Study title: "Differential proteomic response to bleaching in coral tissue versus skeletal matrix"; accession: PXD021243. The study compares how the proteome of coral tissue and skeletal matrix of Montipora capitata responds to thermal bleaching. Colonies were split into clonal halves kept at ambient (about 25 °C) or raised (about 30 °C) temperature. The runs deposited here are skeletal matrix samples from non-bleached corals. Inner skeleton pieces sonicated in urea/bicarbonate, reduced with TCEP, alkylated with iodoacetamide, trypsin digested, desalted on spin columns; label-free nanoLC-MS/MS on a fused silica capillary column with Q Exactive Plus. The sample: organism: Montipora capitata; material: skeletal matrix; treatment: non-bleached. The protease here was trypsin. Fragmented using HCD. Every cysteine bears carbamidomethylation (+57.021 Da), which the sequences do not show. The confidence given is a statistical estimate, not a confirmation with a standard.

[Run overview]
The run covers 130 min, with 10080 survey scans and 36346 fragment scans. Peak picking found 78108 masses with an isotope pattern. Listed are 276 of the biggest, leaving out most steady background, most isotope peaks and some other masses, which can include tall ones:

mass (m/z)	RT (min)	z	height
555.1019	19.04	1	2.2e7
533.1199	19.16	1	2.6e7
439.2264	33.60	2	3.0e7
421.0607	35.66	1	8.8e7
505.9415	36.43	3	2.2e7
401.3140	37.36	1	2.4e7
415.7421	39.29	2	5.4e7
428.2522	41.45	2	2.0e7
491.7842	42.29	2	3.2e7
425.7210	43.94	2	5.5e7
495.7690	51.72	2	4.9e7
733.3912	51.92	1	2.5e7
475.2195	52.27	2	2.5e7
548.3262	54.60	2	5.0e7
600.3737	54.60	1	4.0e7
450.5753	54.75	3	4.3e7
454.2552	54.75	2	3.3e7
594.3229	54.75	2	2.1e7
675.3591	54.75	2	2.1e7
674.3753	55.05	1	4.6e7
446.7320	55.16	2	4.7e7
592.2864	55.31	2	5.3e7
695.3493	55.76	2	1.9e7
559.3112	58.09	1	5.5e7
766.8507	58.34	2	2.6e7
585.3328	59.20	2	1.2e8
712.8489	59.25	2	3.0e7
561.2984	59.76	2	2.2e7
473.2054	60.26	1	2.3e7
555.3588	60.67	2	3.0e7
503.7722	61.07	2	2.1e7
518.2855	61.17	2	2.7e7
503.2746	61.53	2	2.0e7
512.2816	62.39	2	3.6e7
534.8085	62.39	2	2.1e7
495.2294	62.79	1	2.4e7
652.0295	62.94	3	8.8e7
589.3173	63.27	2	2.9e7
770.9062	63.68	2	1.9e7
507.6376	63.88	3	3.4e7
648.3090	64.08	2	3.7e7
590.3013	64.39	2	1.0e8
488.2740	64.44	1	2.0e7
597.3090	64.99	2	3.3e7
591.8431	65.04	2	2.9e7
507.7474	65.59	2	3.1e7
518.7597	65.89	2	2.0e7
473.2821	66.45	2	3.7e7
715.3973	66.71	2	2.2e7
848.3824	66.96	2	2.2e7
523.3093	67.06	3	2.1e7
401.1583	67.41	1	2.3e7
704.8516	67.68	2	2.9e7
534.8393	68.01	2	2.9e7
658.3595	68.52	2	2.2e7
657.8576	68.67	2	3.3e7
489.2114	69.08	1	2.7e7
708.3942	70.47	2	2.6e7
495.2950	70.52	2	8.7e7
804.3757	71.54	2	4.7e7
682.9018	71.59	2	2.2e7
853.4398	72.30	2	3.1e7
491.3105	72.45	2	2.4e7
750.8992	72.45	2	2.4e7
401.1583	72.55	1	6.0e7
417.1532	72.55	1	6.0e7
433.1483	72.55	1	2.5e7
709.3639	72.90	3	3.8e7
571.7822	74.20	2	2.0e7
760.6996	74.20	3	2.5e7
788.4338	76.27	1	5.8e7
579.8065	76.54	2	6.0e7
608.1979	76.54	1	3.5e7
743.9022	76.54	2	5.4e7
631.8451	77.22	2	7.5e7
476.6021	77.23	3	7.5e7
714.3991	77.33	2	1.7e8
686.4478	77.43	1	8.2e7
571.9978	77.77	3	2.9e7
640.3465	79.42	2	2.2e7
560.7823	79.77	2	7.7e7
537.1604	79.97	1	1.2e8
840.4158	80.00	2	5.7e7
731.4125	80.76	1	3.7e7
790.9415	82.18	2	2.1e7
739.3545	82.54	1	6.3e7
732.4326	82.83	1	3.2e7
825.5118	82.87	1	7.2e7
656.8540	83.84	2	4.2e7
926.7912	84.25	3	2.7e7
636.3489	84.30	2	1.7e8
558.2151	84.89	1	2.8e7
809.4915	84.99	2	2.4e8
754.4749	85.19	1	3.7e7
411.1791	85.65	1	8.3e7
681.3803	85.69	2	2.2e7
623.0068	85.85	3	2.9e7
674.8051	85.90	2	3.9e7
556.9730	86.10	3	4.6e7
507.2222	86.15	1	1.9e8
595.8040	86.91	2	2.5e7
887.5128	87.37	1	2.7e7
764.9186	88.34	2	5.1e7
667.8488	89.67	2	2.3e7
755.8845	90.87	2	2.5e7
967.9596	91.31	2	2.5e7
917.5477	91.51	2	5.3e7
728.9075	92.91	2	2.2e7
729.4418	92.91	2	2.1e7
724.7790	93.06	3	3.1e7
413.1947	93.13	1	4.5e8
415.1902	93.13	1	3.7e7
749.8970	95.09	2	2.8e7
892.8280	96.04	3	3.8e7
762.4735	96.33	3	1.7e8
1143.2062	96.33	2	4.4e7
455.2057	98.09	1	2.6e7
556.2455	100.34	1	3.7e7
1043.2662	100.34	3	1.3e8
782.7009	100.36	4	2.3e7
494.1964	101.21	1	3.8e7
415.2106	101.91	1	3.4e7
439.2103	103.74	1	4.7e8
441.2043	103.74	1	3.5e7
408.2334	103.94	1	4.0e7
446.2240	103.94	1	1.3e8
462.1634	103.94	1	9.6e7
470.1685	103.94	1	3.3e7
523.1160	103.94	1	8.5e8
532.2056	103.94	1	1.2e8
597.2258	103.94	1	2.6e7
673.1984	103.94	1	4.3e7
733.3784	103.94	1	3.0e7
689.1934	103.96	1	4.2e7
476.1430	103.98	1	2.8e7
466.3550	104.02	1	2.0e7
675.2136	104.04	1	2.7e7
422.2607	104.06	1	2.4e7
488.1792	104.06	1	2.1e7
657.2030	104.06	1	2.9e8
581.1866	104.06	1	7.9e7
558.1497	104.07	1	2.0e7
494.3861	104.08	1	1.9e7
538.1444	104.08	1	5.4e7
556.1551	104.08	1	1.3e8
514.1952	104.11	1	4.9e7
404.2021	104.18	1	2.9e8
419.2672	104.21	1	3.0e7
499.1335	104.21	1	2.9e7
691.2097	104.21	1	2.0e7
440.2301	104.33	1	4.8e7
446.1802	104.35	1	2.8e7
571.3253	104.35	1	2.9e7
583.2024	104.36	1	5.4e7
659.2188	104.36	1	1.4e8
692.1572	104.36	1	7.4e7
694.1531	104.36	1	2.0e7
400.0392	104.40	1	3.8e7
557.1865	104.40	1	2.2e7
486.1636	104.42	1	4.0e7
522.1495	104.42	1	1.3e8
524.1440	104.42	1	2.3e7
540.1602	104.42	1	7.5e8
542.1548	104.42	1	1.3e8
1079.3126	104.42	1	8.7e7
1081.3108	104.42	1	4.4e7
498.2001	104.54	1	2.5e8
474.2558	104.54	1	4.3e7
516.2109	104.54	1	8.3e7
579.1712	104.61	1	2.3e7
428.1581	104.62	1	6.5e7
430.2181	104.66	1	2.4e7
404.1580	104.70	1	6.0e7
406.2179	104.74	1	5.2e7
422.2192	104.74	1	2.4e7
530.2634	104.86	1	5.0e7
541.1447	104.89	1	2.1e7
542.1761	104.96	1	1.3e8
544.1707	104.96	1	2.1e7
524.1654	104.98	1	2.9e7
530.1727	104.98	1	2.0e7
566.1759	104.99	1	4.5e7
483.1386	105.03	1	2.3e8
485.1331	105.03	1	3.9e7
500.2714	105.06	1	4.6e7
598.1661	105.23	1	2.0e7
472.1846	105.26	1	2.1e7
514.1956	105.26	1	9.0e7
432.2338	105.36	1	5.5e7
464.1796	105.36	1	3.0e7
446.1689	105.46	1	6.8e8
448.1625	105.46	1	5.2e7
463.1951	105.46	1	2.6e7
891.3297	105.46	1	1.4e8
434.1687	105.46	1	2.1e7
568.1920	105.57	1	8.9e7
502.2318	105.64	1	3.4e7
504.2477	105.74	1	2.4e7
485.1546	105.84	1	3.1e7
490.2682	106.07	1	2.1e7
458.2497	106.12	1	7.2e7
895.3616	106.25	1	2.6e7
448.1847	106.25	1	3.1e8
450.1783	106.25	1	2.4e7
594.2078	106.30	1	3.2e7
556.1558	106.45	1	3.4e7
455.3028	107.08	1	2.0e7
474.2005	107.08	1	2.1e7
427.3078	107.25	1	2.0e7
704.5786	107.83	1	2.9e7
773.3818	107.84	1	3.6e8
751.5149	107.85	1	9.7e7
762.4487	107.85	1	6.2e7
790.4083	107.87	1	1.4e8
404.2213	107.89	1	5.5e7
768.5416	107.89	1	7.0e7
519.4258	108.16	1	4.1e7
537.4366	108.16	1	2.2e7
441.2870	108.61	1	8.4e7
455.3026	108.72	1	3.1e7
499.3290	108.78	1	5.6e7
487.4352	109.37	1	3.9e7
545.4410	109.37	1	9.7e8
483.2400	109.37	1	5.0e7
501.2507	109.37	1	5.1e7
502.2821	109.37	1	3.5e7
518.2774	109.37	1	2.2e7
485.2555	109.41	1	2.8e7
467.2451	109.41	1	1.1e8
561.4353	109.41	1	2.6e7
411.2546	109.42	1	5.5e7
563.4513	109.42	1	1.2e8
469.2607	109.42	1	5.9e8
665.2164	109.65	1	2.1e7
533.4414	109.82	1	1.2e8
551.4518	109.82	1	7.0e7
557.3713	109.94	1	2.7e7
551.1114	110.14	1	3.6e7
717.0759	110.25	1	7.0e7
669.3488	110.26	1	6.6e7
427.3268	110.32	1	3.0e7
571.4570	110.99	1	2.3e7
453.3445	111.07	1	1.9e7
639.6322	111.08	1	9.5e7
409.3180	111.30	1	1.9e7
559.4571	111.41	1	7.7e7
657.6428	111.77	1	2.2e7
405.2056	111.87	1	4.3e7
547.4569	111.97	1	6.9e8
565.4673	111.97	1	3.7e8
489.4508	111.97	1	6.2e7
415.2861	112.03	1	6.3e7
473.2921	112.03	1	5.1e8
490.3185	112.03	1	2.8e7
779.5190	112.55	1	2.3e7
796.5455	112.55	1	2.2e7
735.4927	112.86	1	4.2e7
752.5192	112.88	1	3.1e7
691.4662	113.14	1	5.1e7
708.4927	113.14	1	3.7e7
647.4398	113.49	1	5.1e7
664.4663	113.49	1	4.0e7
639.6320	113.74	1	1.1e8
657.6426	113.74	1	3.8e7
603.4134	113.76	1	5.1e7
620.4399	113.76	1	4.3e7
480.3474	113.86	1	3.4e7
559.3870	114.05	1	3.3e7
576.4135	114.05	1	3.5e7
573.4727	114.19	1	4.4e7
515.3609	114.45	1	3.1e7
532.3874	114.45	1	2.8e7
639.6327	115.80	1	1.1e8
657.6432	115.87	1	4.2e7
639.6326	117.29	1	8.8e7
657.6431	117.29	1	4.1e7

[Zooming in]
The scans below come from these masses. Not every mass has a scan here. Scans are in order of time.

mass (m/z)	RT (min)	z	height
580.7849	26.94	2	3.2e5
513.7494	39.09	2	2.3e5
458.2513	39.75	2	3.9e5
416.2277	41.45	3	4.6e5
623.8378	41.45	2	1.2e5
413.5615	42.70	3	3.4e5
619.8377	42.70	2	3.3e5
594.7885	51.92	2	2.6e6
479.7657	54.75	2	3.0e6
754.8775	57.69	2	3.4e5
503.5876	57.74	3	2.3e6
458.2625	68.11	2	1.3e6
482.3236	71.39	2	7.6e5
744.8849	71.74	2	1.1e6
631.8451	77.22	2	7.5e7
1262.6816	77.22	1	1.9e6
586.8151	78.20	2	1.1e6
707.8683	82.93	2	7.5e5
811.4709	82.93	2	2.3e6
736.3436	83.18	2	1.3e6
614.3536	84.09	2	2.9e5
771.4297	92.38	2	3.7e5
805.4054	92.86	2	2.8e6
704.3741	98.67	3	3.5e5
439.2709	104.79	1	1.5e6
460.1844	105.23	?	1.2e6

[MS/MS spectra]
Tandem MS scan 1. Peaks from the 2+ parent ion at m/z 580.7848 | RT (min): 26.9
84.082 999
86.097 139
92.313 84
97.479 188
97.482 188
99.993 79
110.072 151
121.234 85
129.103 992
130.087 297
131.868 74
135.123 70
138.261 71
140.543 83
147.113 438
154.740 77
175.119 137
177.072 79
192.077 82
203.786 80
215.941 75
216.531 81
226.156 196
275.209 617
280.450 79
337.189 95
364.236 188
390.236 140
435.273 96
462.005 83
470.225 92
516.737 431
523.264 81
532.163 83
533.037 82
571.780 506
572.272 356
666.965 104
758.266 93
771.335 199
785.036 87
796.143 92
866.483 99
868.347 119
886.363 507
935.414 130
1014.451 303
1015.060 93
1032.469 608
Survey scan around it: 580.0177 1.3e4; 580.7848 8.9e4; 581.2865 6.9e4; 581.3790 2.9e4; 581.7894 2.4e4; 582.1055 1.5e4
Possible identities:
  KPEDWDDKK	confident, 99%
Identified fragments: 147.113 is y1, 275.209 is y2, 390.236 is y3, 935.414 is y7, 1032.469 is y8, 516.737 is y8++, 226.156 is b2, 470.225 is b4, 771.335 is b6, 886.363 is b7, 1014.451 is b8, 129.103 is y1-H2O, 130.087 is y1-NH3, 337.189 is b3-H2O, 868.347 is b7-H2O, 571.780 is p-H2O++, 572.272 is p-NH3++, 758.266 is internal PEDWDD, 84.082 is immonium K-NH3

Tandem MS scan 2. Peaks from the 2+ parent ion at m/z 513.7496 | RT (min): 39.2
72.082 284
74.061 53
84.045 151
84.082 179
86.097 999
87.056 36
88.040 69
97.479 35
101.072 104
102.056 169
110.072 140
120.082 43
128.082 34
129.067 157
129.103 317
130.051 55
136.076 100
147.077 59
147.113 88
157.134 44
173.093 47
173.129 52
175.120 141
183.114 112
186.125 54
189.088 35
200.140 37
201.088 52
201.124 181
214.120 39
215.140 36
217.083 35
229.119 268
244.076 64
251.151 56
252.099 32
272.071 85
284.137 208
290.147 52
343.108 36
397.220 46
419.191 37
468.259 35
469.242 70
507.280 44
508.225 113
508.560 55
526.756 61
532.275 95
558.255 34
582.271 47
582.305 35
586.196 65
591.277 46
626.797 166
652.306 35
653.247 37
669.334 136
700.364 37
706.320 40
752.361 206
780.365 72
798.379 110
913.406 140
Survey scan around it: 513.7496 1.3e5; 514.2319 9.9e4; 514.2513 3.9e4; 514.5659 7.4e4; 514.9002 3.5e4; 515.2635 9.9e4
Possible identities:
  LDESNALHQ	confident, 99%
Identified fragments: 147.077 is y1, 284.137 is y2, 397.220 is y3, 468.259 is y4, 582.305 is y5, 669.334 is y6, 798.379 is y7, 913.406 is y8, 229.119 is b2, 129.067 is y1-H2O, 130.051 is y1-NH3, 652.306 is y6-NH3, 780.365 is y7-H2O, 201.124 is a2, 84.045 is immonium E-H2O, 86.097 is immonium L/I, 87.056 is immonium N, 88.040 is immonium D, 101.072 is immonium Q, 102.056 is immonium E, 110.072 is immonium H

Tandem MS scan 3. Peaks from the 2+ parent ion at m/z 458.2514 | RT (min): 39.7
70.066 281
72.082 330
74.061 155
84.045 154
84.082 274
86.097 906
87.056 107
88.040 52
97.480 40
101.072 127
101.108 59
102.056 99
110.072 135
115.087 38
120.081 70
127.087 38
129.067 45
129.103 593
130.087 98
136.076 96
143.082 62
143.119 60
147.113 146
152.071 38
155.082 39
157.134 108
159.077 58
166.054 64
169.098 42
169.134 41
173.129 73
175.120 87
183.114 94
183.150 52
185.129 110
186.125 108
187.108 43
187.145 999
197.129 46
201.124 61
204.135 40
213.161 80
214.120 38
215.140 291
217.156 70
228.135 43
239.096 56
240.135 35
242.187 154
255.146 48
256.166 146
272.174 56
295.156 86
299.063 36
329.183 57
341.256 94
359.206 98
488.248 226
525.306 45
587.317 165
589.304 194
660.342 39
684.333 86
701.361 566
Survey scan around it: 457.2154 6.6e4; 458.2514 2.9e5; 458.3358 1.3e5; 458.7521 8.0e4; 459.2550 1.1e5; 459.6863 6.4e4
Possible identities:
  TLNVESPR	confident, 99%
Identified fragments: 175.120 is y1, 272.174 is y2, 359.206 is y3, 488.248 is y4, 587.317 is y5, 701.361 is y6, 215.140 is b2, 329.183 is b3, 255.146 is y2-NH3, 684.333 is y6-NH3, 197.129 is b2-H2O, 74.061 is a1, 187.145 is a2, 186.125 is internal NV-CO, 214.120 is internal NV, 228.135 is internal LN, 70.066 is immonium P, 72.082 is immonium V, 84.045 is immonium E-H2O, 86.097 is immonium L/I, 87.056 is immonium N, 102.056 is immonium E

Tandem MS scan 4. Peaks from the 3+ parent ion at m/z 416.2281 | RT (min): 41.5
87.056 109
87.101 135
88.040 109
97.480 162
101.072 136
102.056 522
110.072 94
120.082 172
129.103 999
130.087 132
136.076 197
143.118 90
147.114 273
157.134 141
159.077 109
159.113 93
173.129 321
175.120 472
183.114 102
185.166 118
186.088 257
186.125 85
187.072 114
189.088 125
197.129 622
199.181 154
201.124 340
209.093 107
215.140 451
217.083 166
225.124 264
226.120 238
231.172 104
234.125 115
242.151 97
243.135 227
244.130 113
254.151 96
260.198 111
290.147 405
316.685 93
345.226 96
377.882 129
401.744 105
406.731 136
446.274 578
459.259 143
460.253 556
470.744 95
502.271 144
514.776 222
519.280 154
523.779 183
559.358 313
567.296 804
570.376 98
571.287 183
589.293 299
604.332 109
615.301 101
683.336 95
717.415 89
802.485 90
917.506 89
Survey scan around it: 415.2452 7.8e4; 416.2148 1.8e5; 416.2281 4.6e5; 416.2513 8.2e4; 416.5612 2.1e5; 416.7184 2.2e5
Possible identities:
  LSEDDKLTVAR	confident, 99%
Identified fragments: 175.120 is y1, 345.226 is y3, 446.274 is y4, 559.358 is y5, 802.485 is y7, 401.744 is y7++, 917.506 is y8, 459.259 is y8++, 523.779 is y9++, 567.296 is y10++, 201.124 is b2, 514.776 is y9-H2O++, 183.114 is b2-H2O, 173.129 is a2, 88.040 is immonium D, 102.056 is immonium E

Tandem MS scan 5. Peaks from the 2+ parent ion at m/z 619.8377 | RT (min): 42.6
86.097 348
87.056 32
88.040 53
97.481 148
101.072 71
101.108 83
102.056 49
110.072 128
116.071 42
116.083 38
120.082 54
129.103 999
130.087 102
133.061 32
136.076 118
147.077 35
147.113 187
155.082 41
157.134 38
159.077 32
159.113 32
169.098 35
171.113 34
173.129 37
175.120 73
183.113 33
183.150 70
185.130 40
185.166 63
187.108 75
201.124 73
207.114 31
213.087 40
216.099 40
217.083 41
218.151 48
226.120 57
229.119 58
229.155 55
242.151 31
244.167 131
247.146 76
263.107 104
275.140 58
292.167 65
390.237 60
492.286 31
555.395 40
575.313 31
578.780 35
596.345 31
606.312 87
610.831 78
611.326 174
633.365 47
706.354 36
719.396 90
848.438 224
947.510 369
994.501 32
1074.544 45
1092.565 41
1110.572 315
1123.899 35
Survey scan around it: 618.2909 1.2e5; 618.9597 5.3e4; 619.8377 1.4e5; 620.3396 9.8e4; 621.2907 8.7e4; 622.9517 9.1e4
Possible identities:
  KYVELSEGSVK	confident, 99%
Identified fragments: 147.113 is y1, 390.237 is y4, 606.312 is y6, 719.396 is y7, 848.438 is y8, 947.510 is y9, 1110.572 is y10, 292.167 is b2, 633.365 is b5, 1092.565 is b10, 129.103 is y1-H2O, 130.087 is y1-NH3, 229.155 is y2-NH3, 275.140 is b2-NH3, 1074.544 is b10-H2O, 101.108 is a1, 610.831 is p-H2O++, 611.326 is p-NH3++, 159.113 is internal SV-CO, 169.098 is internal SV-H2O, 173.129 is internal LS-CO, 183.113 is internal LS-H2O, 187.108 is internal SV, 201.124 is internal LS, 217.083 is internal SE, 229.119 is internal VE, 86.097 is immonium L/I, 102.056 is immonium E, 136.076 is immonium Y

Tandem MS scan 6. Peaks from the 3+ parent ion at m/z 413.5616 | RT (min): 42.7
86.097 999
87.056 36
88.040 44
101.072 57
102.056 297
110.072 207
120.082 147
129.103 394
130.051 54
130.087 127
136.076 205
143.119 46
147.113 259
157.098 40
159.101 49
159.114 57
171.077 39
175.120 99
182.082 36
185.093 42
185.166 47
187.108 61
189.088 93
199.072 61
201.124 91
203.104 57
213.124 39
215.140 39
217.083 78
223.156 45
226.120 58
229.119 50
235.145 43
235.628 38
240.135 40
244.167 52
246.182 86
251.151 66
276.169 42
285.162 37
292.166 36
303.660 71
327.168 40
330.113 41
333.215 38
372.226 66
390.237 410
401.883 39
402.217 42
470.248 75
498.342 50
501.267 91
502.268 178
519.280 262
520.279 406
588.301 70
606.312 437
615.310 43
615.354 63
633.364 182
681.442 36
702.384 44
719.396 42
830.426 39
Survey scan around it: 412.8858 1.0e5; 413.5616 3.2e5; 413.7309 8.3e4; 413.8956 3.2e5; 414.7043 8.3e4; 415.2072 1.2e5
Same neutral mass as scan 5, in a different charge state and at about the same time. The peaks in common include that scan's b2, b5, y1, y4, y6 and y7.
Possible identities:
  KYVELSEGSVK	confident, 99%
Identified fragments: 147.113 is y1, 246.182 is y2, 333.215 is y3, 390.237 is y4, 519.280 is y5, 606.312 is y6, 303.660 is y6++, 719.396 is y7, 292.166 is b2, 520.279 is b4, 633.364 is b5, 129.103 is y1-H2O, 130.087 is y1-NH3, 372.226 is y4-H2O, 187.108 is y4-NH3++, 501.267 is y5-H2O, 588.301 is y6-H2O, 830.426 is y8-H2O, 502.268 is b4-H2O, 615.354 is b5-H2O, 702.384 is b6-H2O, 189.088 is internal SE-CO, 199.072 is internal SE-H2O, 201.124 is internal LS, 217.083 is internal SE, 229.119 is internal VE, 86.097 is immonium L/I, 102.056 is immonium E, 136.076 is immonium Y

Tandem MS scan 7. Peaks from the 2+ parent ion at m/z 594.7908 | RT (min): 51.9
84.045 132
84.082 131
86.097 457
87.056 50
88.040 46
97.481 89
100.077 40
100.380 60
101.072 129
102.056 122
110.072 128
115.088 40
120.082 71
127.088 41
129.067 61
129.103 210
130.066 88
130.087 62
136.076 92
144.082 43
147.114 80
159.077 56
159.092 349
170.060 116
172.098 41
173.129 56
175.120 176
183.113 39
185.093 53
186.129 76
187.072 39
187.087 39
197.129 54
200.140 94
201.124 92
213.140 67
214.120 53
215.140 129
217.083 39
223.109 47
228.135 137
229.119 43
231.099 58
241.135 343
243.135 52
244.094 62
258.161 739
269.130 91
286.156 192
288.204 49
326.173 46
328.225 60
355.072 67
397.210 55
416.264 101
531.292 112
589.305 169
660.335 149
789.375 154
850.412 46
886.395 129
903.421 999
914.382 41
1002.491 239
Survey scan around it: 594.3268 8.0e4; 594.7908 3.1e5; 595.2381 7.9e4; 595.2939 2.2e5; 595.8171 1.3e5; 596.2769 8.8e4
Possible identities:
  WVNEEDQLR	confident, 99%
Identified fragments: 175.120 is y1, 288.204 is y2, 416.264 is y3, 531.292 is y4, 660.335 is y5, 789.375 is y6, 903.421 is y7, 1002.491 is y8, 286.156 is b2, 886.395 is y7-NH3, 258.161 is a2, 214.120 is internal VN, 244.094 is internal NE, 84.045 is immonium E-H2O, 86.097 is immonium L/I, 87.056 is immonium N, 88.040 is immonium D, 101.072 is immonium Q, 102.056 is immonium E, 159.092 is immonium W

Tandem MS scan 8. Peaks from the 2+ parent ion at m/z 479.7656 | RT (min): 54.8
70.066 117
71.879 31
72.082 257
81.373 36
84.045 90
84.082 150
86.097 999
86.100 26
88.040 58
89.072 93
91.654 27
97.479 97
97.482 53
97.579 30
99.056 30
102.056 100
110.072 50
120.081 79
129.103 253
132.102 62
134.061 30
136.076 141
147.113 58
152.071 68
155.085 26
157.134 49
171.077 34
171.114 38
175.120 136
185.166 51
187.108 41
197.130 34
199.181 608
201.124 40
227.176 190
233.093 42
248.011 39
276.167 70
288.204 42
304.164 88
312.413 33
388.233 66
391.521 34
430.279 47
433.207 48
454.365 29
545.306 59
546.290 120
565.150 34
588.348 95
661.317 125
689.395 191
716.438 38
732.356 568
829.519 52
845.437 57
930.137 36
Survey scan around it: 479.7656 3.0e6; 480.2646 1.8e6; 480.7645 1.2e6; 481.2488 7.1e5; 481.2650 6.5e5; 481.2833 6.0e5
Possible identities:
  LIADLEER	confident, 99%
Identified fragments: 175.120 is y1, 304.164 is y2, 433.207 is y3, 546.290 is y4, 661.317 is y5, 732.356 is y6, 845.437 is y7, 227.176 is b2, 199.181 is a2, 84.045 is immonium E-H2O, 86.097 is immonium L/I, 88.040 is immonium D, 102.056 is immonium E

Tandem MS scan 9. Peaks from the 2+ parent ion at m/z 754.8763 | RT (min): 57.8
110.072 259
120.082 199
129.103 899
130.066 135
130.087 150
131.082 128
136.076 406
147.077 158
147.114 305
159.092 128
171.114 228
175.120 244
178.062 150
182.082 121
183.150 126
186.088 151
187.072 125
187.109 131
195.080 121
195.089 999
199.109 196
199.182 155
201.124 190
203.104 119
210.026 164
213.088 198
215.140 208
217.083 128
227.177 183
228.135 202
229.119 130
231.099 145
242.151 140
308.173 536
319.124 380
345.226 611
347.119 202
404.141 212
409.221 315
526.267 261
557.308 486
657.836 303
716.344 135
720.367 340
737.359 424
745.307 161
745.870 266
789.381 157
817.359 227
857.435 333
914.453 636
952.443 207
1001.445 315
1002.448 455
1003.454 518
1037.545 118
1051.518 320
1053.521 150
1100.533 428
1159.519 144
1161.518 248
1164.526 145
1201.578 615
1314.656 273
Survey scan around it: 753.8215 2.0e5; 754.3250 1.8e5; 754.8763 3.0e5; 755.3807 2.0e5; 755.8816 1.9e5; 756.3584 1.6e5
Possible identities:
  GHLTWGHYPDLGR	confident, 99%
Identified fragments: 175.120 is y1, 345.226 is y3, 557.308 is y5, 720.367 is y6, 857.435 is y7, 914.453 is y8, 1100.533 is y9, 1201.578 is y10, 1314.656 is y11, 657.836 is y11++, 195.089 is b2, 308.173 is b3, 409.221 is b4, 789.381 is b7, 952.443 is b8, 1164.526 is b10, 745.870 is p-H2O++, 171.114 is internal LG, 201.124 is internal DL-CO, 213.088 is internal PD, 215.140 is internal LT, 229.119 is internal DL, 110.072 is immonium H, 136.076 is immonium Y, 159.092 is immonium W

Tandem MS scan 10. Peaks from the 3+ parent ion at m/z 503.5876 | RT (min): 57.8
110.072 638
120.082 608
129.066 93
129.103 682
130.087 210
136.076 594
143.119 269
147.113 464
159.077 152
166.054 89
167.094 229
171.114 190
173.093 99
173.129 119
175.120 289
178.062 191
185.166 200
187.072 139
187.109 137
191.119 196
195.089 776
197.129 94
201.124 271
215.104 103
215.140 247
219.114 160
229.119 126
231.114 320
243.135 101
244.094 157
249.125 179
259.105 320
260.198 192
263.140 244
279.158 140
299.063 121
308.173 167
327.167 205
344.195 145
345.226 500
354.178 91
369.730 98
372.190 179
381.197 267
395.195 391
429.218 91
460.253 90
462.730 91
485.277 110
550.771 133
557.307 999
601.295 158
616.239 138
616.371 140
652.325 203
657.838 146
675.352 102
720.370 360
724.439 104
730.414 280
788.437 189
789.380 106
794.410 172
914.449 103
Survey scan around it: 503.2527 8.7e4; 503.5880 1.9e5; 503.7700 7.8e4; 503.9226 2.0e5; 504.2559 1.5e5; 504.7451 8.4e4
Same neutral mass as scan 9, at another charge and at about the same time. Recurring here: that scan's b3, b7, y1, y3, y5, y6, y8 and y11++.
Possible identities:
  GHLTWGHYPDLGR	confident, 99%
Identified fragments: 175.120 is y1, 345.226 is y3, 460.253 is y4, 557.307 is y5, 279.158 is y5++, 720.370 is y6, 429.218 is y7++, 914.449 is y8, 550.771 is y9++, 601.295 is y10++, 657.838 is y11++, 195.089 is b2, 308.173 is b3, 652.325 is b6, 789.380 is b7, 395.195 is b7++, 167.094 is a2, 143.119 is internal LG-CO, 171.114 is internal LG, 197.129 is internal LT-H2O, 201.124 is internal DL-CO, 215.140 is internal LT, 229.119 is internal DL, 110.072 is immonium H, 136.076 is immonium Y

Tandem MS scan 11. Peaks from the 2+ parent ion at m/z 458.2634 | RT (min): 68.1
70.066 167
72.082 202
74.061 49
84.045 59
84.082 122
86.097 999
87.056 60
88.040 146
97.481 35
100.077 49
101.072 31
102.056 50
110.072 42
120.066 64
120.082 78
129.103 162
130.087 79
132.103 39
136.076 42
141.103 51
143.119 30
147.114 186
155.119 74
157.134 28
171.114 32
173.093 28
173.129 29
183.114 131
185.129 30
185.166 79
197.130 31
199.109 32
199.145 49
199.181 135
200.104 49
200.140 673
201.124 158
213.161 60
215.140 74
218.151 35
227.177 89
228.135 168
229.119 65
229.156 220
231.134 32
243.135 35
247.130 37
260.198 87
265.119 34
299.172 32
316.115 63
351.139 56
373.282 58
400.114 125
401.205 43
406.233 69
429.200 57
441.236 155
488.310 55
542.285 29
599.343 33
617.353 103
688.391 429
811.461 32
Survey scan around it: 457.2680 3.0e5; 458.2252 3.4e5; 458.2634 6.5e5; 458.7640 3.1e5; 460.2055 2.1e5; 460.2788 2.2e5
Possible identities:
  NLAEDILK	probable, 85%
  NIAEDLIK	unlikely, 10%
Identified fragments under the best match: 147.114 is y1, 260.198 is y2, 373.282 is y3, 488.310 is y4, 617.353 is y5, 688.391 is y6, 228.135 is b2, 299.172 is b3, 129.103 is y1-H2O, 130.087 is y1-NH3, 599.343 is y5-H2O, 87.056 is a1, 200.140 is a2, 157.134 is internal LA-CO, 185.129 is internal LA, 199.181 is internal IL-CO, 201.124 is internal DI-CO, 227.177 is internal IL, 229.119 is internal DI, 316.115 is internal AED, 429.200 is internal LAED, 84.045 is immonium E-H2O, 84.082 is immonium K-NH3, 86.097 is immonium L/I, 88.040 is immonium D, 102.056 is immonium E

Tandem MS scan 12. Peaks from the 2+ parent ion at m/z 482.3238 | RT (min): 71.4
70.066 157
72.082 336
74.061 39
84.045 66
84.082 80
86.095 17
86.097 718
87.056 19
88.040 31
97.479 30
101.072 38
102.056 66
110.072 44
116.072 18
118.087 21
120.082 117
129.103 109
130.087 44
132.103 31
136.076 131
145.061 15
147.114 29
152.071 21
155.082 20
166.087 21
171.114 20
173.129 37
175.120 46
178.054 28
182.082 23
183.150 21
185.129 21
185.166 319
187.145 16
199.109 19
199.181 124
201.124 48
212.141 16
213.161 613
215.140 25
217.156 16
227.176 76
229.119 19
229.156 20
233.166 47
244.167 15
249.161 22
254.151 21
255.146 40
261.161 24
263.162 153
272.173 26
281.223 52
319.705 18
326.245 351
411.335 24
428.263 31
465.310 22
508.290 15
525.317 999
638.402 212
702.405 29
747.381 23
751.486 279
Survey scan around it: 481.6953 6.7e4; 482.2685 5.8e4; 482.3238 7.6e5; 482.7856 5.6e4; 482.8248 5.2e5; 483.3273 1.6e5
Possible identities:
  VLLLGHLAK	probable, 90%
Identified fragments: 147.114 is y1, 525.317 is y5, 263.162 is y5++, 638.402 is y6, 319.705 is y6++, 751.486 is y7, 213.161 is b2, 326.245 is b3, 129.103 is y1-H2O, 130.087 is y1-NH3, 201.124 is y2-NH3, 508.290 is y5-NH3, 185.166 is a2, 171.114 is internal LG, 185.129 is internal LA, 199.181 is internal LL-CO, 227.176 is internal LL, 72.082 is immonium V, 84.082 is immonium K-NH3, 86.097 is immonium L/I, 110.072 is immonium H

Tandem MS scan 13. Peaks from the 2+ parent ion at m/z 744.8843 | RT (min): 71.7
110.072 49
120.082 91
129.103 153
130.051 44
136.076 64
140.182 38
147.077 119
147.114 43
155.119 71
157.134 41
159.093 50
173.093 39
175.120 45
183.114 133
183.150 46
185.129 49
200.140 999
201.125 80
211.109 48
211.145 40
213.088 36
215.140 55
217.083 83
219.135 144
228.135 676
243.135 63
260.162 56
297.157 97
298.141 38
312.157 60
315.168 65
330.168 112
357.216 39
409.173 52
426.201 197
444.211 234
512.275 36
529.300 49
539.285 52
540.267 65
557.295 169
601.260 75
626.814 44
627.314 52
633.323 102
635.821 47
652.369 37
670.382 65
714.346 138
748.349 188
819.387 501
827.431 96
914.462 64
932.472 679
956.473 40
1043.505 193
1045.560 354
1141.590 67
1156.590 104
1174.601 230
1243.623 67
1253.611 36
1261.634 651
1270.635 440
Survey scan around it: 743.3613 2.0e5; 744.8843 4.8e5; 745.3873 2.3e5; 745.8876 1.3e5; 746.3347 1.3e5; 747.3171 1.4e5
Possible identities:
  NLSEILADREEIS	confident, 99%
Identified fragments: 219.135 is y2, 633.323 is y5, 748.349 is y6, 819.387 is y7, 932.472 is y8, 1045.560 is y9, 1174.601 is y10, 1261.634 is y11, 228.135 is b2, 315.168 is b3, 444.211 is b4, 557.295 is b5, 670.382 is b6, 1141.590 is b10, 1270.635 is b11, 635.821 is b11++, 201.125 is y2-H2O, 330.168 is y3-H2O, 914.462 is y8-H2O, 1156.590 is y10-H2O, 1243.623 is y11-H2O, 211.109 is b2-NH3, 297.157 is b3-H2O, 298.141 is b3-NH3, 426.201 is b4-H2O, 539.285 is b5-H2O, 540.267 is b5-NH3, 652.369 is b6-H2O, 1253.611 is b11-NH3, 626.814 is b11-H2O++, 200.140 is a2, 529.300 is a5, 157.134 is internal LA-CO, 185.129 is internal LA, 215.140 is internal EI-CO, 217.083 is internal SE, 243.135 is internal EI, 627.314 is b11-H2O++ 13C

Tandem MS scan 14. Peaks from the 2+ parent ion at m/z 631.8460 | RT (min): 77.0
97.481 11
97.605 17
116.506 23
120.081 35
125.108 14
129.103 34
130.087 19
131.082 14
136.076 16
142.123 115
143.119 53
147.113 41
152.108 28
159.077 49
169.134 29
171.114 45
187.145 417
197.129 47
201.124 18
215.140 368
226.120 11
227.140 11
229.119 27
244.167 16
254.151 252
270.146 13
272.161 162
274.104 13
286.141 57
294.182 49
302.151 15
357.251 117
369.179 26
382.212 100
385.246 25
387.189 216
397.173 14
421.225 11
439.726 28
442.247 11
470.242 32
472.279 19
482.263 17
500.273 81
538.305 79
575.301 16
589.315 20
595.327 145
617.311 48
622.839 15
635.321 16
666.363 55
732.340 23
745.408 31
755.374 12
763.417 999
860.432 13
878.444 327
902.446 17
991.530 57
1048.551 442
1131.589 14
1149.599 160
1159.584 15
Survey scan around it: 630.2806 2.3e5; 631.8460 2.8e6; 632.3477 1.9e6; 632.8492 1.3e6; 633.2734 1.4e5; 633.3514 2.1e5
Possible identities:
  ITGLDPAGPFFK	confident, 99%
Identified fragments: 147.113 is y1, 294.182 is y2, 538.305 is y4, 595.327 is y5, 666.363 is y6, 763.417 is y7, 382.212 is y7++, 878.444 is y8, 439.726 is y8++, 991.530 is y9, 1048.551 is y10, 1149.599 is y11, 575.301 is y11++, 215.140 is b2, 272.161 is b3, 385.246 is b4, 500.273 is b5, 129.103 is y1-H2O, 130.087 is y1-NH3, 860.432 is y8-H2O, 1131.589 is y11-H2O, 197.129 is b2-H2O, 254.151 is b3-H2O, 482.263 is b5-H2O, 187.145 is a2, 244.167 is a3, 357.251 is a4, 472.279 is a5, 622.839 is p-H2O++, 131.082 is internal TG-CO, 143.119 is internal GL-CO, 159.077 is internal TG, 171.114 is internal GL, 201.124 is internal LD-CO, 226.120 is internal PAG, 229.119 is internal LD, 286.141 is internal GLD, 302.151 is internal GPF, 387.189 is internal TGLD, 470.242 is internal PAGPF, 617.311 is internal PAGPFF, 120.081 is immonium F

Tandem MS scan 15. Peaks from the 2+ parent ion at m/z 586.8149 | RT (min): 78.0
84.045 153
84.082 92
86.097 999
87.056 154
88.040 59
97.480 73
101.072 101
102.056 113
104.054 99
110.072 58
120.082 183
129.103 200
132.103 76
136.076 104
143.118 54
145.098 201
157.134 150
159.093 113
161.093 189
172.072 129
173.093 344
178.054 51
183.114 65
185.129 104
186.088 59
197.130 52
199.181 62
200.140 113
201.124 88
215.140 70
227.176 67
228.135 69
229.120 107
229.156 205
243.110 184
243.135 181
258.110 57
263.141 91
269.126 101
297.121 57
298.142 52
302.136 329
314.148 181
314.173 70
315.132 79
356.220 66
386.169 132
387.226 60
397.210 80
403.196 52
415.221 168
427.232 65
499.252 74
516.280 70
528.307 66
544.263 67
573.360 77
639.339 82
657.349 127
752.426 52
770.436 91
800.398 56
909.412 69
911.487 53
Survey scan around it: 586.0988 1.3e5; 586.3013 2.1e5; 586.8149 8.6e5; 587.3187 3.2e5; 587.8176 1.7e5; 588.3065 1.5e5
Possible identities:
  SIDVLEALANQ	possible, 60%
  SIDVLELAANQ	unlikely, 15%
  none of these	unlikely, 25%
Identified fragments under the best match: 516.280 is y5, 201.124 is b2, 415.221 is b4, 528.307 is b5, 657.349 is b6, 243.110 is y2-H2O, 314.148 is y3-H2O, 315.132 is y3-NH3, 427.232 is y4-H2O, 499.252 is y5-NH3, 183.114 is b2-H2O, 298.142 is b3-H2O, 397.210 is b4-H2O, 639.339 is b6-H2O, 387.226 is a4, 314.173 is internal LEA, 84.045 is immonium E-H2O, 86.097 is immonium L/I, 87.056 is immonium N, 88.040 is immonium D, 101.072 is immonium Q, 102.056 is immonium E

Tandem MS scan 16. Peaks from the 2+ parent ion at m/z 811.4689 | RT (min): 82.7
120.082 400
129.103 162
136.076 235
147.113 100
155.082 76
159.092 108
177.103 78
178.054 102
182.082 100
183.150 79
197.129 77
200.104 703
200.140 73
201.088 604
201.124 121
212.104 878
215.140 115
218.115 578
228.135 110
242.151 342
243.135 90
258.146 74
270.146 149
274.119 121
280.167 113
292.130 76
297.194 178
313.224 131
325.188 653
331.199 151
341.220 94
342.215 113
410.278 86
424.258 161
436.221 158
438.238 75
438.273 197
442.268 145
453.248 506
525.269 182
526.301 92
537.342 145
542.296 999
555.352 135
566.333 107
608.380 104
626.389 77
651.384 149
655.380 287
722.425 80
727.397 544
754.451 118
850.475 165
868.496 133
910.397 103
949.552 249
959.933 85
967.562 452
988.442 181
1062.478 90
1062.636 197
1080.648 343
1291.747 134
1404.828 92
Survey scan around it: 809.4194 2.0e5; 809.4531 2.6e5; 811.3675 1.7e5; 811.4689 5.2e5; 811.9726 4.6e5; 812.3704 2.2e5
Possible identities:
  LAGVTIAQGGVLPNIQA	confident, 99%
Identified fragments: 218.115 is y2, 331.199 is y3, 542.296 is y5, 655.380 is y6, 242.151 is b3, 341.220 is b4, 442.268 is b5, 555.352 is b6, 626.389 is b7, 754.451 is b8, 868.496 is b10, 967.562 is b11, 1080.648 is b12, 1291.747 is b14, 1404.828 is b15, 200.104 is y2-H2O, 201.088 is y2-NH3, 525.269 is y5-NH3, 424.258 is b5-H2O, 537.342 is b6-H2O, 608.380 is b7-H2O, 850.475 is b10-H2O, 949.552 is b11-H2O, 1062.636 is b12-H2O, 313.224 is a4, 197.129 is internal TI-H2O, 200.140 is internal NI-CO, 201.124 is internal VT, 212.104 is internal PN, 215.140 is internal TI, 228.135 is internal NI, 258.146 is internal GVT, 325.188 is internal LPN, 438.273 is internal LPNI, 453.248 is internal PNIQ

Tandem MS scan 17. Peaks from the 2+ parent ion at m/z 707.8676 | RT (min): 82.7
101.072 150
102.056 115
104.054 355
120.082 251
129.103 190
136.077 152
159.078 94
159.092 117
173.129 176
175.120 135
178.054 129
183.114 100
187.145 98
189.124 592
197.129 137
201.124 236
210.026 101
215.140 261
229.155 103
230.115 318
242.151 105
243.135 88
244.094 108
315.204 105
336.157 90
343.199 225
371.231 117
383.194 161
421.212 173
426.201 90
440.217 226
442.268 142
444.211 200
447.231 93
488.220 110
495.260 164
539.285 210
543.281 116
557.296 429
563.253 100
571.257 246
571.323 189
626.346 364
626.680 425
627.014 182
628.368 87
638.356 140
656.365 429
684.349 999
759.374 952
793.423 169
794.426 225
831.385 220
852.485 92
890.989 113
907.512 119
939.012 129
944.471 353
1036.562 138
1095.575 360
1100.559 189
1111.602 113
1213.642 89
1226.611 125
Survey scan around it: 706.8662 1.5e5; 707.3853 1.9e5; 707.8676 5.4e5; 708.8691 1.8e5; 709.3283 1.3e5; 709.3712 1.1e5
Possible identities:
  TGAIVDVPVGEGMLG	confident, 99%
Identified fragments: 189.124 is y2, 563.253 is y6, 759.374 is y8, 159.078 is b2, 230.115 is b3, 343.199 is b4, 442.268 is b5, 557.296 is b6, 656.365 is b7, 852.485 is b9, 1095.575 is b12, 1226.611 is b13, 488.220 is y5-H2O, 539.285 is b6-H2O, 638.356 is b7-H2O, 315.204 is a4, 628.368 is a7, 242.151 is internal GAI, 244.094 is internal GEG, 383.194 is internal PVGE, 440.217 is internal PVGEG, 571.257 is internal PVGEGM, 102.056 is immonium E, 104.054 is immonium M

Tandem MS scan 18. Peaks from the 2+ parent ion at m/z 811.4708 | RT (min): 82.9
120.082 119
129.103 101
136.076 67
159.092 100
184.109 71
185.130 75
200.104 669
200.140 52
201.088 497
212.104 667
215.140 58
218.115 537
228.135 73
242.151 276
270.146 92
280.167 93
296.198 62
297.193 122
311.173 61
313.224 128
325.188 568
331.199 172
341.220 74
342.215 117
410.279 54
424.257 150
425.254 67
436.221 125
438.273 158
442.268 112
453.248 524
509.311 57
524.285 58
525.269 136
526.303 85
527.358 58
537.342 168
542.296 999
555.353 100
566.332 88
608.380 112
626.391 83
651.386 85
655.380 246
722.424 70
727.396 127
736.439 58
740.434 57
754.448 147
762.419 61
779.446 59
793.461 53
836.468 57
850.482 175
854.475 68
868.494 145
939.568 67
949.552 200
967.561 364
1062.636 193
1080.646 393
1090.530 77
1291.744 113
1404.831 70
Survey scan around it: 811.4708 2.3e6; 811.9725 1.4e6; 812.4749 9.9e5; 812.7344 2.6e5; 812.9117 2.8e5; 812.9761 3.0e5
The same precursor as scan 16 and at about the same time. Shared peaks include scan 16's b11, b12, b14, b15, y2, y3, y5 and y6.
Possible identities:
  LAGVTIAQGGVLPNIQA	confident, 99%
Identified fragments: 218.115 is y2, 331.199 is y3, 542.296 is y5, 655.380 is y6, 185.130 is b2, 242.151 is b3, 341.220 is b4, 442.268 is b5, 555.353 is b6, 626.391 is b7, 754.448 is b8, 868.494 is b10, 967.561 is b11, 1080.646 is b12, 1291.744 is b14, 1404.831 is b15, 200.104 is y2-H2O, 201.088 is y2-NH3, 525.269 is y5-NH3, 424.257 is b5-H2O, 537.342 is b6-H2O, 608.380 is b7-H2O, 736.439 is b8-H2O, 793.461 is b9-H2O, 850.482 is b10-H2O, 949.552 is b11-H2O, 1062.636 is b12-H2O, 313.224 is a4, 527.358 is a6, 939.568 is a11, 184.109 is internal PN-CO, 200.140 is internal NI-CO, 212.104 is internal PN, 215.140 is internal TI, 228.135 is internal NI, 325.188 is internal LPN, 438.273 is internal LPNI, 453.248 is internal PNIQ

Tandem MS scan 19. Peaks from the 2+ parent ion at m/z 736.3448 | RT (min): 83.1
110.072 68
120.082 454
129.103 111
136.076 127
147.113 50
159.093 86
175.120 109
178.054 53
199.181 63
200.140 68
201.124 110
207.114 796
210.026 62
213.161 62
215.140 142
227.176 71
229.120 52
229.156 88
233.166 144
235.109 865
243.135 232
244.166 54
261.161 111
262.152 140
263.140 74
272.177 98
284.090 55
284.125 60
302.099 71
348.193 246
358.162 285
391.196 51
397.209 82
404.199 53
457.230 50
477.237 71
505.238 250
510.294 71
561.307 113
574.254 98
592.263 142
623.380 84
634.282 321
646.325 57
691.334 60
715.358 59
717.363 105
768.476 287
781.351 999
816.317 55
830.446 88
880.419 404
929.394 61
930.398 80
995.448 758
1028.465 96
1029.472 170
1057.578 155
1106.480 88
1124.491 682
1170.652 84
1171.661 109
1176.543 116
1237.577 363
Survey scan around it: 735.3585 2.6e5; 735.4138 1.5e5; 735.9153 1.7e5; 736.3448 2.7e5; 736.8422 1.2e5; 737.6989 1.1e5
Possible identities:
  SFLEDVFENESR	confident, 99%
Identified fragments: 175.120 is y1, 262.152 is y2, 391.196 is y3, 505.238 is y4, 634.282 is y5, 781.351 is y6, 880.419 is y7, 995.448 is y8, 1124.491 is y9, 1237.577 is y10, 235.109 is b2, 348.193 is b3, 477.237 is b4, 592.263 is b5, 691.334 is b6, 1106.480 is y9-H2O, 574.254 is b5-H2O, 207.114 is a2, 215.140 is internal LE-CO, 233.166 is internal FL-CO, 243.135 is internal LE, 261.161 is internal FL, 358.162 is internal LED, 457.230 is internal LEDV, 120.082 is immonium F

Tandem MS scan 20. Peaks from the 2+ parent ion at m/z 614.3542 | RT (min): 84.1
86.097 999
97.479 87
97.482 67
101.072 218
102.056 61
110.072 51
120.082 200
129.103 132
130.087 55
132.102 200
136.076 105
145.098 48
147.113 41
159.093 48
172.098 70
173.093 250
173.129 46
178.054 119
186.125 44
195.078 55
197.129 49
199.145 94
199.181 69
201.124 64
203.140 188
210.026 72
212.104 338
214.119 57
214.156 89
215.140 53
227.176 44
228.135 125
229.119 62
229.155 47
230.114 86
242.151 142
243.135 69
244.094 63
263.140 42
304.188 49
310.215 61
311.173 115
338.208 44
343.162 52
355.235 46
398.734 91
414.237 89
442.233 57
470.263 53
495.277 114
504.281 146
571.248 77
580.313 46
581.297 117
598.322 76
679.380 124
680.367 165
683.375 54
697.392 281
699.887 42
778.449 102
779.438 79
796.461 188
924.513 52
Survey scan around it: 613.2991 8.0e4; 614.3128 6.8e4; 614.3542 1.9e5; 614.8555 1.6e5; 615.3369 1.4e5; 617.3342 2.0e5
Possible identities:
  QLIDQVVQTAL	confident, 99%
Identified fragments: 132.102 is y1, 203.140 is y2, 304.188 is y3, 242.151 is b2, 355.235 is b3, 470.263 is b4, 598.322 is b5, 697.392 is b6, 796.461 is b7, 924.513 is b8, 414.237 is y4-H2O, 338.208 is b3-NH3, 580.313 is b5-H2O, 581.297 is b5-NH3, 679.380 is b6-H2O, 680.367 is b6-NH3, 778.449 is b7-H2O, 779.438 is b7-NH3, 101.072 is a1, 214.156 is a2, 145.098 is internal TA-CO, 173.093 is internal TA, 199.145 is internal VV, 199.181 is internal LI-CO, 201.124 is internal ID-CO, 212.104 is internal QT-H2O, 227.176 is internal LI, 228.135 is internal QV, 229.119 is internal ID, 230.114 is internal QT, 244.094 is internal DQ, 343.162 is internal DQV, 442.233 is internal DQVV, 86.097 is immonium L/I

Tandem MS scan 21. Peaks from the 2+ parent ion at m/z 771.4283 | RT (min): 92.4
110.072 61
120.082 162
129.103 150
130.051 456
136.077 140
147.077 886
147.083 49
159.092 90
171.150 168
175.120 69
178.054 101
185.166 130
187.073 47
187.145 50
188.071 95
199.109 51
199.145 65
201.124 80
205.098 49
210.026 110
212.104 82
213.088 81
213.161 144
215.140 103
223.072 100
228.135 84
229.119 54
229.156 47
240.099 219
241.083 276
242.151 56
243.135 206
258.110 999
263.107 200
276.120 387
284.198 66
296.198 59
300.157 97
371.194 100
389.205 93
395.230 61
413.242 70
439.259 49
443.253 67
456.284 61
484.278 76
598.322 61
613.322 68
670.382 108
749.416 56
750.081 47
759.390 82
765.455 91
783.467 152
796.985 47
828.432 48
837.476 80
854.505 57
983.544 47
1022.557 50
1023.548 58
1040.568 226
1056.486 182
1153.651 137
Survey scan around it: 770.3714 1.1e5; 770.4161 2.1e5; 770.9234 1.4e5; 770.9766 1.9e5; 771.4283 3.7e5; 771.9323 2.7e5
Possible identities:
  VLETINLAEGLIEQ	confident, 99%
Identified fragments: 147.077 is y1, 276.120 is y2, 389.205 is y3, 759.390 is y7, 213.161 is b2, 443.253 is b4, 670.382 is b6, 783.467 is b7, 854.505 is b8, 983.544 is b9, 1040.568 is b10, 1153.651 is b11, 130.051 is y1-NH3, 258.110 is y2-H2O, 371.194 is y3-H2O, 484.278 is y4-H2O, 765.455 is b7-H2O, 837.476 is b8-NH3, 1022.557 is b10-H2O, 1023.548 is b10-NH3, 185.166 is a2, 187.073 is internal EG, 187.145 is internal TI-CO, 215.140 is internal TI, 228.135 is internal IN, 243.135 is internal LE, 284.198 is internal GLI, 300.157 is internal EGL, 413.242 is internal EGLI

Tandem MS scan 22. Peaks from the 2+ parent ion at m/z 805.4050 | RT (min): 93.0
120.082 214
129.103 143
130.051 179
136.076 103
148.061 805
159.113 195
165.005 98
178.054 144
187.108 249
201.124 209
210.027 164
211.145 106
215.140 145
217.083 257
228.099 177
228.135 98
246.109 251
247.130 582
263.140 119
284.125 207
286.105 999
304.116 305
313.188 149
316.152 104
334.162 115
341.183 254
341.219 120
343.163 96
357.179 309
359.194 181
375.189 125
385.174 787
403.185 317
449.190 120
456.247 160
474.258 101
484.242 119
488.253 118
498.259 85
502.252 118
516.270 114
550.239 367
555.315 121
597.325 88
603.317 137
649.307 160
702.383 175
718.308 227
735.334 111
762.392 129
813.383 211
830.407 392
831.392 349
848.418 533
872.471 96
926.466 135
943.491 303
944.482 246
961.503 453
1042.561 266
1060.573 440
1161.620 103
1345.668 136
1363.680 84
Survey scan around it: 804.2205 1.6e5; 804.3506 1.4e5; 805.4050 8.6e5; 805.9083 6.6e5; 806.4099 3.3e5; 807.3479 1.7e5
Possible identities:
  SGTIFDNILVTDSVE	confident, 99%
Identified fragments: 148.061 is y1, 247.130 is y2, 334.162 is y3, 449.190 is y4, 550.239 is y5, 649.307 is y6, 762.392 is y7, 246.109 is b3, 359.194 is b4, 735.334 is b7, 848.418 is b8, 961.503 is b9, 1060.573 is b10, 1161.620 is b11, 1363.680 is b13, 130.051 is y1-H2O, 316.152 is y3-H2O, 228.099 is b3-H2O, 341.183 is b4-H2O, 488.253 is b5-H2O, 718.308 is b7-NH3, 830.407 is b8-H2O, 831.392 is b8-NH3, 943.491 is b9-H2O, 944.482 is b9-NH3, 1042.561 is b10-H2O, 1345.668 is b13-H2O, 159.113 is internal SV-CO, 187.108 is internal SV, 201.124 is internal VT, 215.140 is internal TI, 217.083 is internal TD, 228.135 is internal NI, 286.105 is internal TDS-H2O, 304.116 is internal TDS, 341.219 is internal NIL, 343.163 is internal DNI, 403.185 is internal VTDS, 456.247 is internal DNIL, 120.082 is immonium F

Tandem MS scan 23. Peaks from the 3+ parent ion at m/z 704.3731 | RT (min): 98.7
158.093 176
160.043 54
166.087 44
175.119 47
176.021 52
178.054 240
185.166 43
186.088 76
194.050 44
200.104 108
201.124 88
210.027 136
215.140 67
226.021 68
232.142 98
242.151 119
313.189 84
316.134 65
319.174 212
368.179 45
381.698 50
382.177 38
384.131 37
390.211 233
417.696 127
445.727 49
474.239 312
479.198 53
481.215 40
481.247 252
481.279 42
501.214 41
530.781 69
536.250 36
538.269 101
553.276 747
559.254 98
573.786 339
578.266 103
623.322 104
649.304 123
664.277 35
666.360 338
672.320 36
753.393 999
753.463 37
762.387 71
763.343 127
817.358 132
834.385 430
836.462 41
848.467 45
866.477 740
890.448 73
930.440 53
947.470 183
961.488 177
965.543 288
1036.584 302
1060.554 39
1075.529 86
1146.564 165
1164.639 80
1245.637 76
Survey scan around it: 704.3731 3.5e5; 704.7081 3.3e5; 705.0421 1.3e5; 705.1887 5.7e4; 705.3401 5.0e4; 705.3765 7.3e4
Possible identities:
  NSPAMYVAIQAVLSLYASGR	confident, 99%
Identified fragments: 175.119 is y1, 232.142 is y2, 319.174 is y3, 390.211 is y4, 553.276 is y5, 666.360 is y6, 753.393 is y7, 866.477 is y8, 965.543 is y9, 1036.584 is y10, 1164.639 is y11, 501.214 is b5, 664.277 is b6, 763.343 is b7, 834.385 is b8, 947.470 is b9, 1075.529 is b10, 1146.564 is b11, 1245.637 is b12, 158.093 is y1-NH3, 536.250 is y5-NH3, 848.467 is y8-H2O, 817.358 is b8-NH3, 930.440 is b9-NH3, 200.104 is internal QA, 201.124 is internal LS, 242.151 is internal IQ, 313.189 is internal AIQ

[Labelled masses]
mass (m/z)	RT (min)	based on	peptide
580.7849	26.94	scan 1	KPEDWDDKK
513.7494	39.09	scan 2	LDESNALHQ
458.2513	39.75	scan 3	TLNVESPR
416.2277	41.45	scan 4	LSEDDKLTVAR
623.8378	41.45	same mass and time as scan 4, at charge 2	LSEDDKLTVAR
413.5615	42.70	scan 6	KYVELSEGSVK
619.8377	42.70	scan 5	KYVELSEGSVK
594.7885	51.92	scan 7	WVNEEDQLR
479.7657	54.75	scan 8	LIADLEER
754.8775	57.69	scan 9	GHLTWGHYPDLGR
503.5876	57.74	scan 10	GHLTWGHYPDLGR
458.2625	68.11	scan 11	NLAEDILK
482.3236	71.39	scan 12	VLLLGHLAK
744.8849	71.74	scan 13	NLSEILADREEIS
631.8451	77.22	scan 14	ITGLDPAGPFFK
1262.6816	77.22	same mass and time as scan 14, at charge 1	ITGLDPAGPFFK
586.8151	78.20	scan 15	SIDVLEALANQ (uncertain)
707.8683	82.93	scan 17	TGAIVDVPVGEGMLG
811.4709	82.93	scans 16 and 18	LAGVTIAQGGVLPNIQA
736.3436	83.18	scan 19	SFLEDVFENESR
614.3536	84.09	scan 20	QLIDQVVQTAL
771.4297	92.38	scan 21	VLETINLAEGLIEQ
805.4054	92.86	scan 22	SGTIFDNILVTDSVE
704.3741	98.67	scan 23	NSPAMYVAIQAVLSLYASGR
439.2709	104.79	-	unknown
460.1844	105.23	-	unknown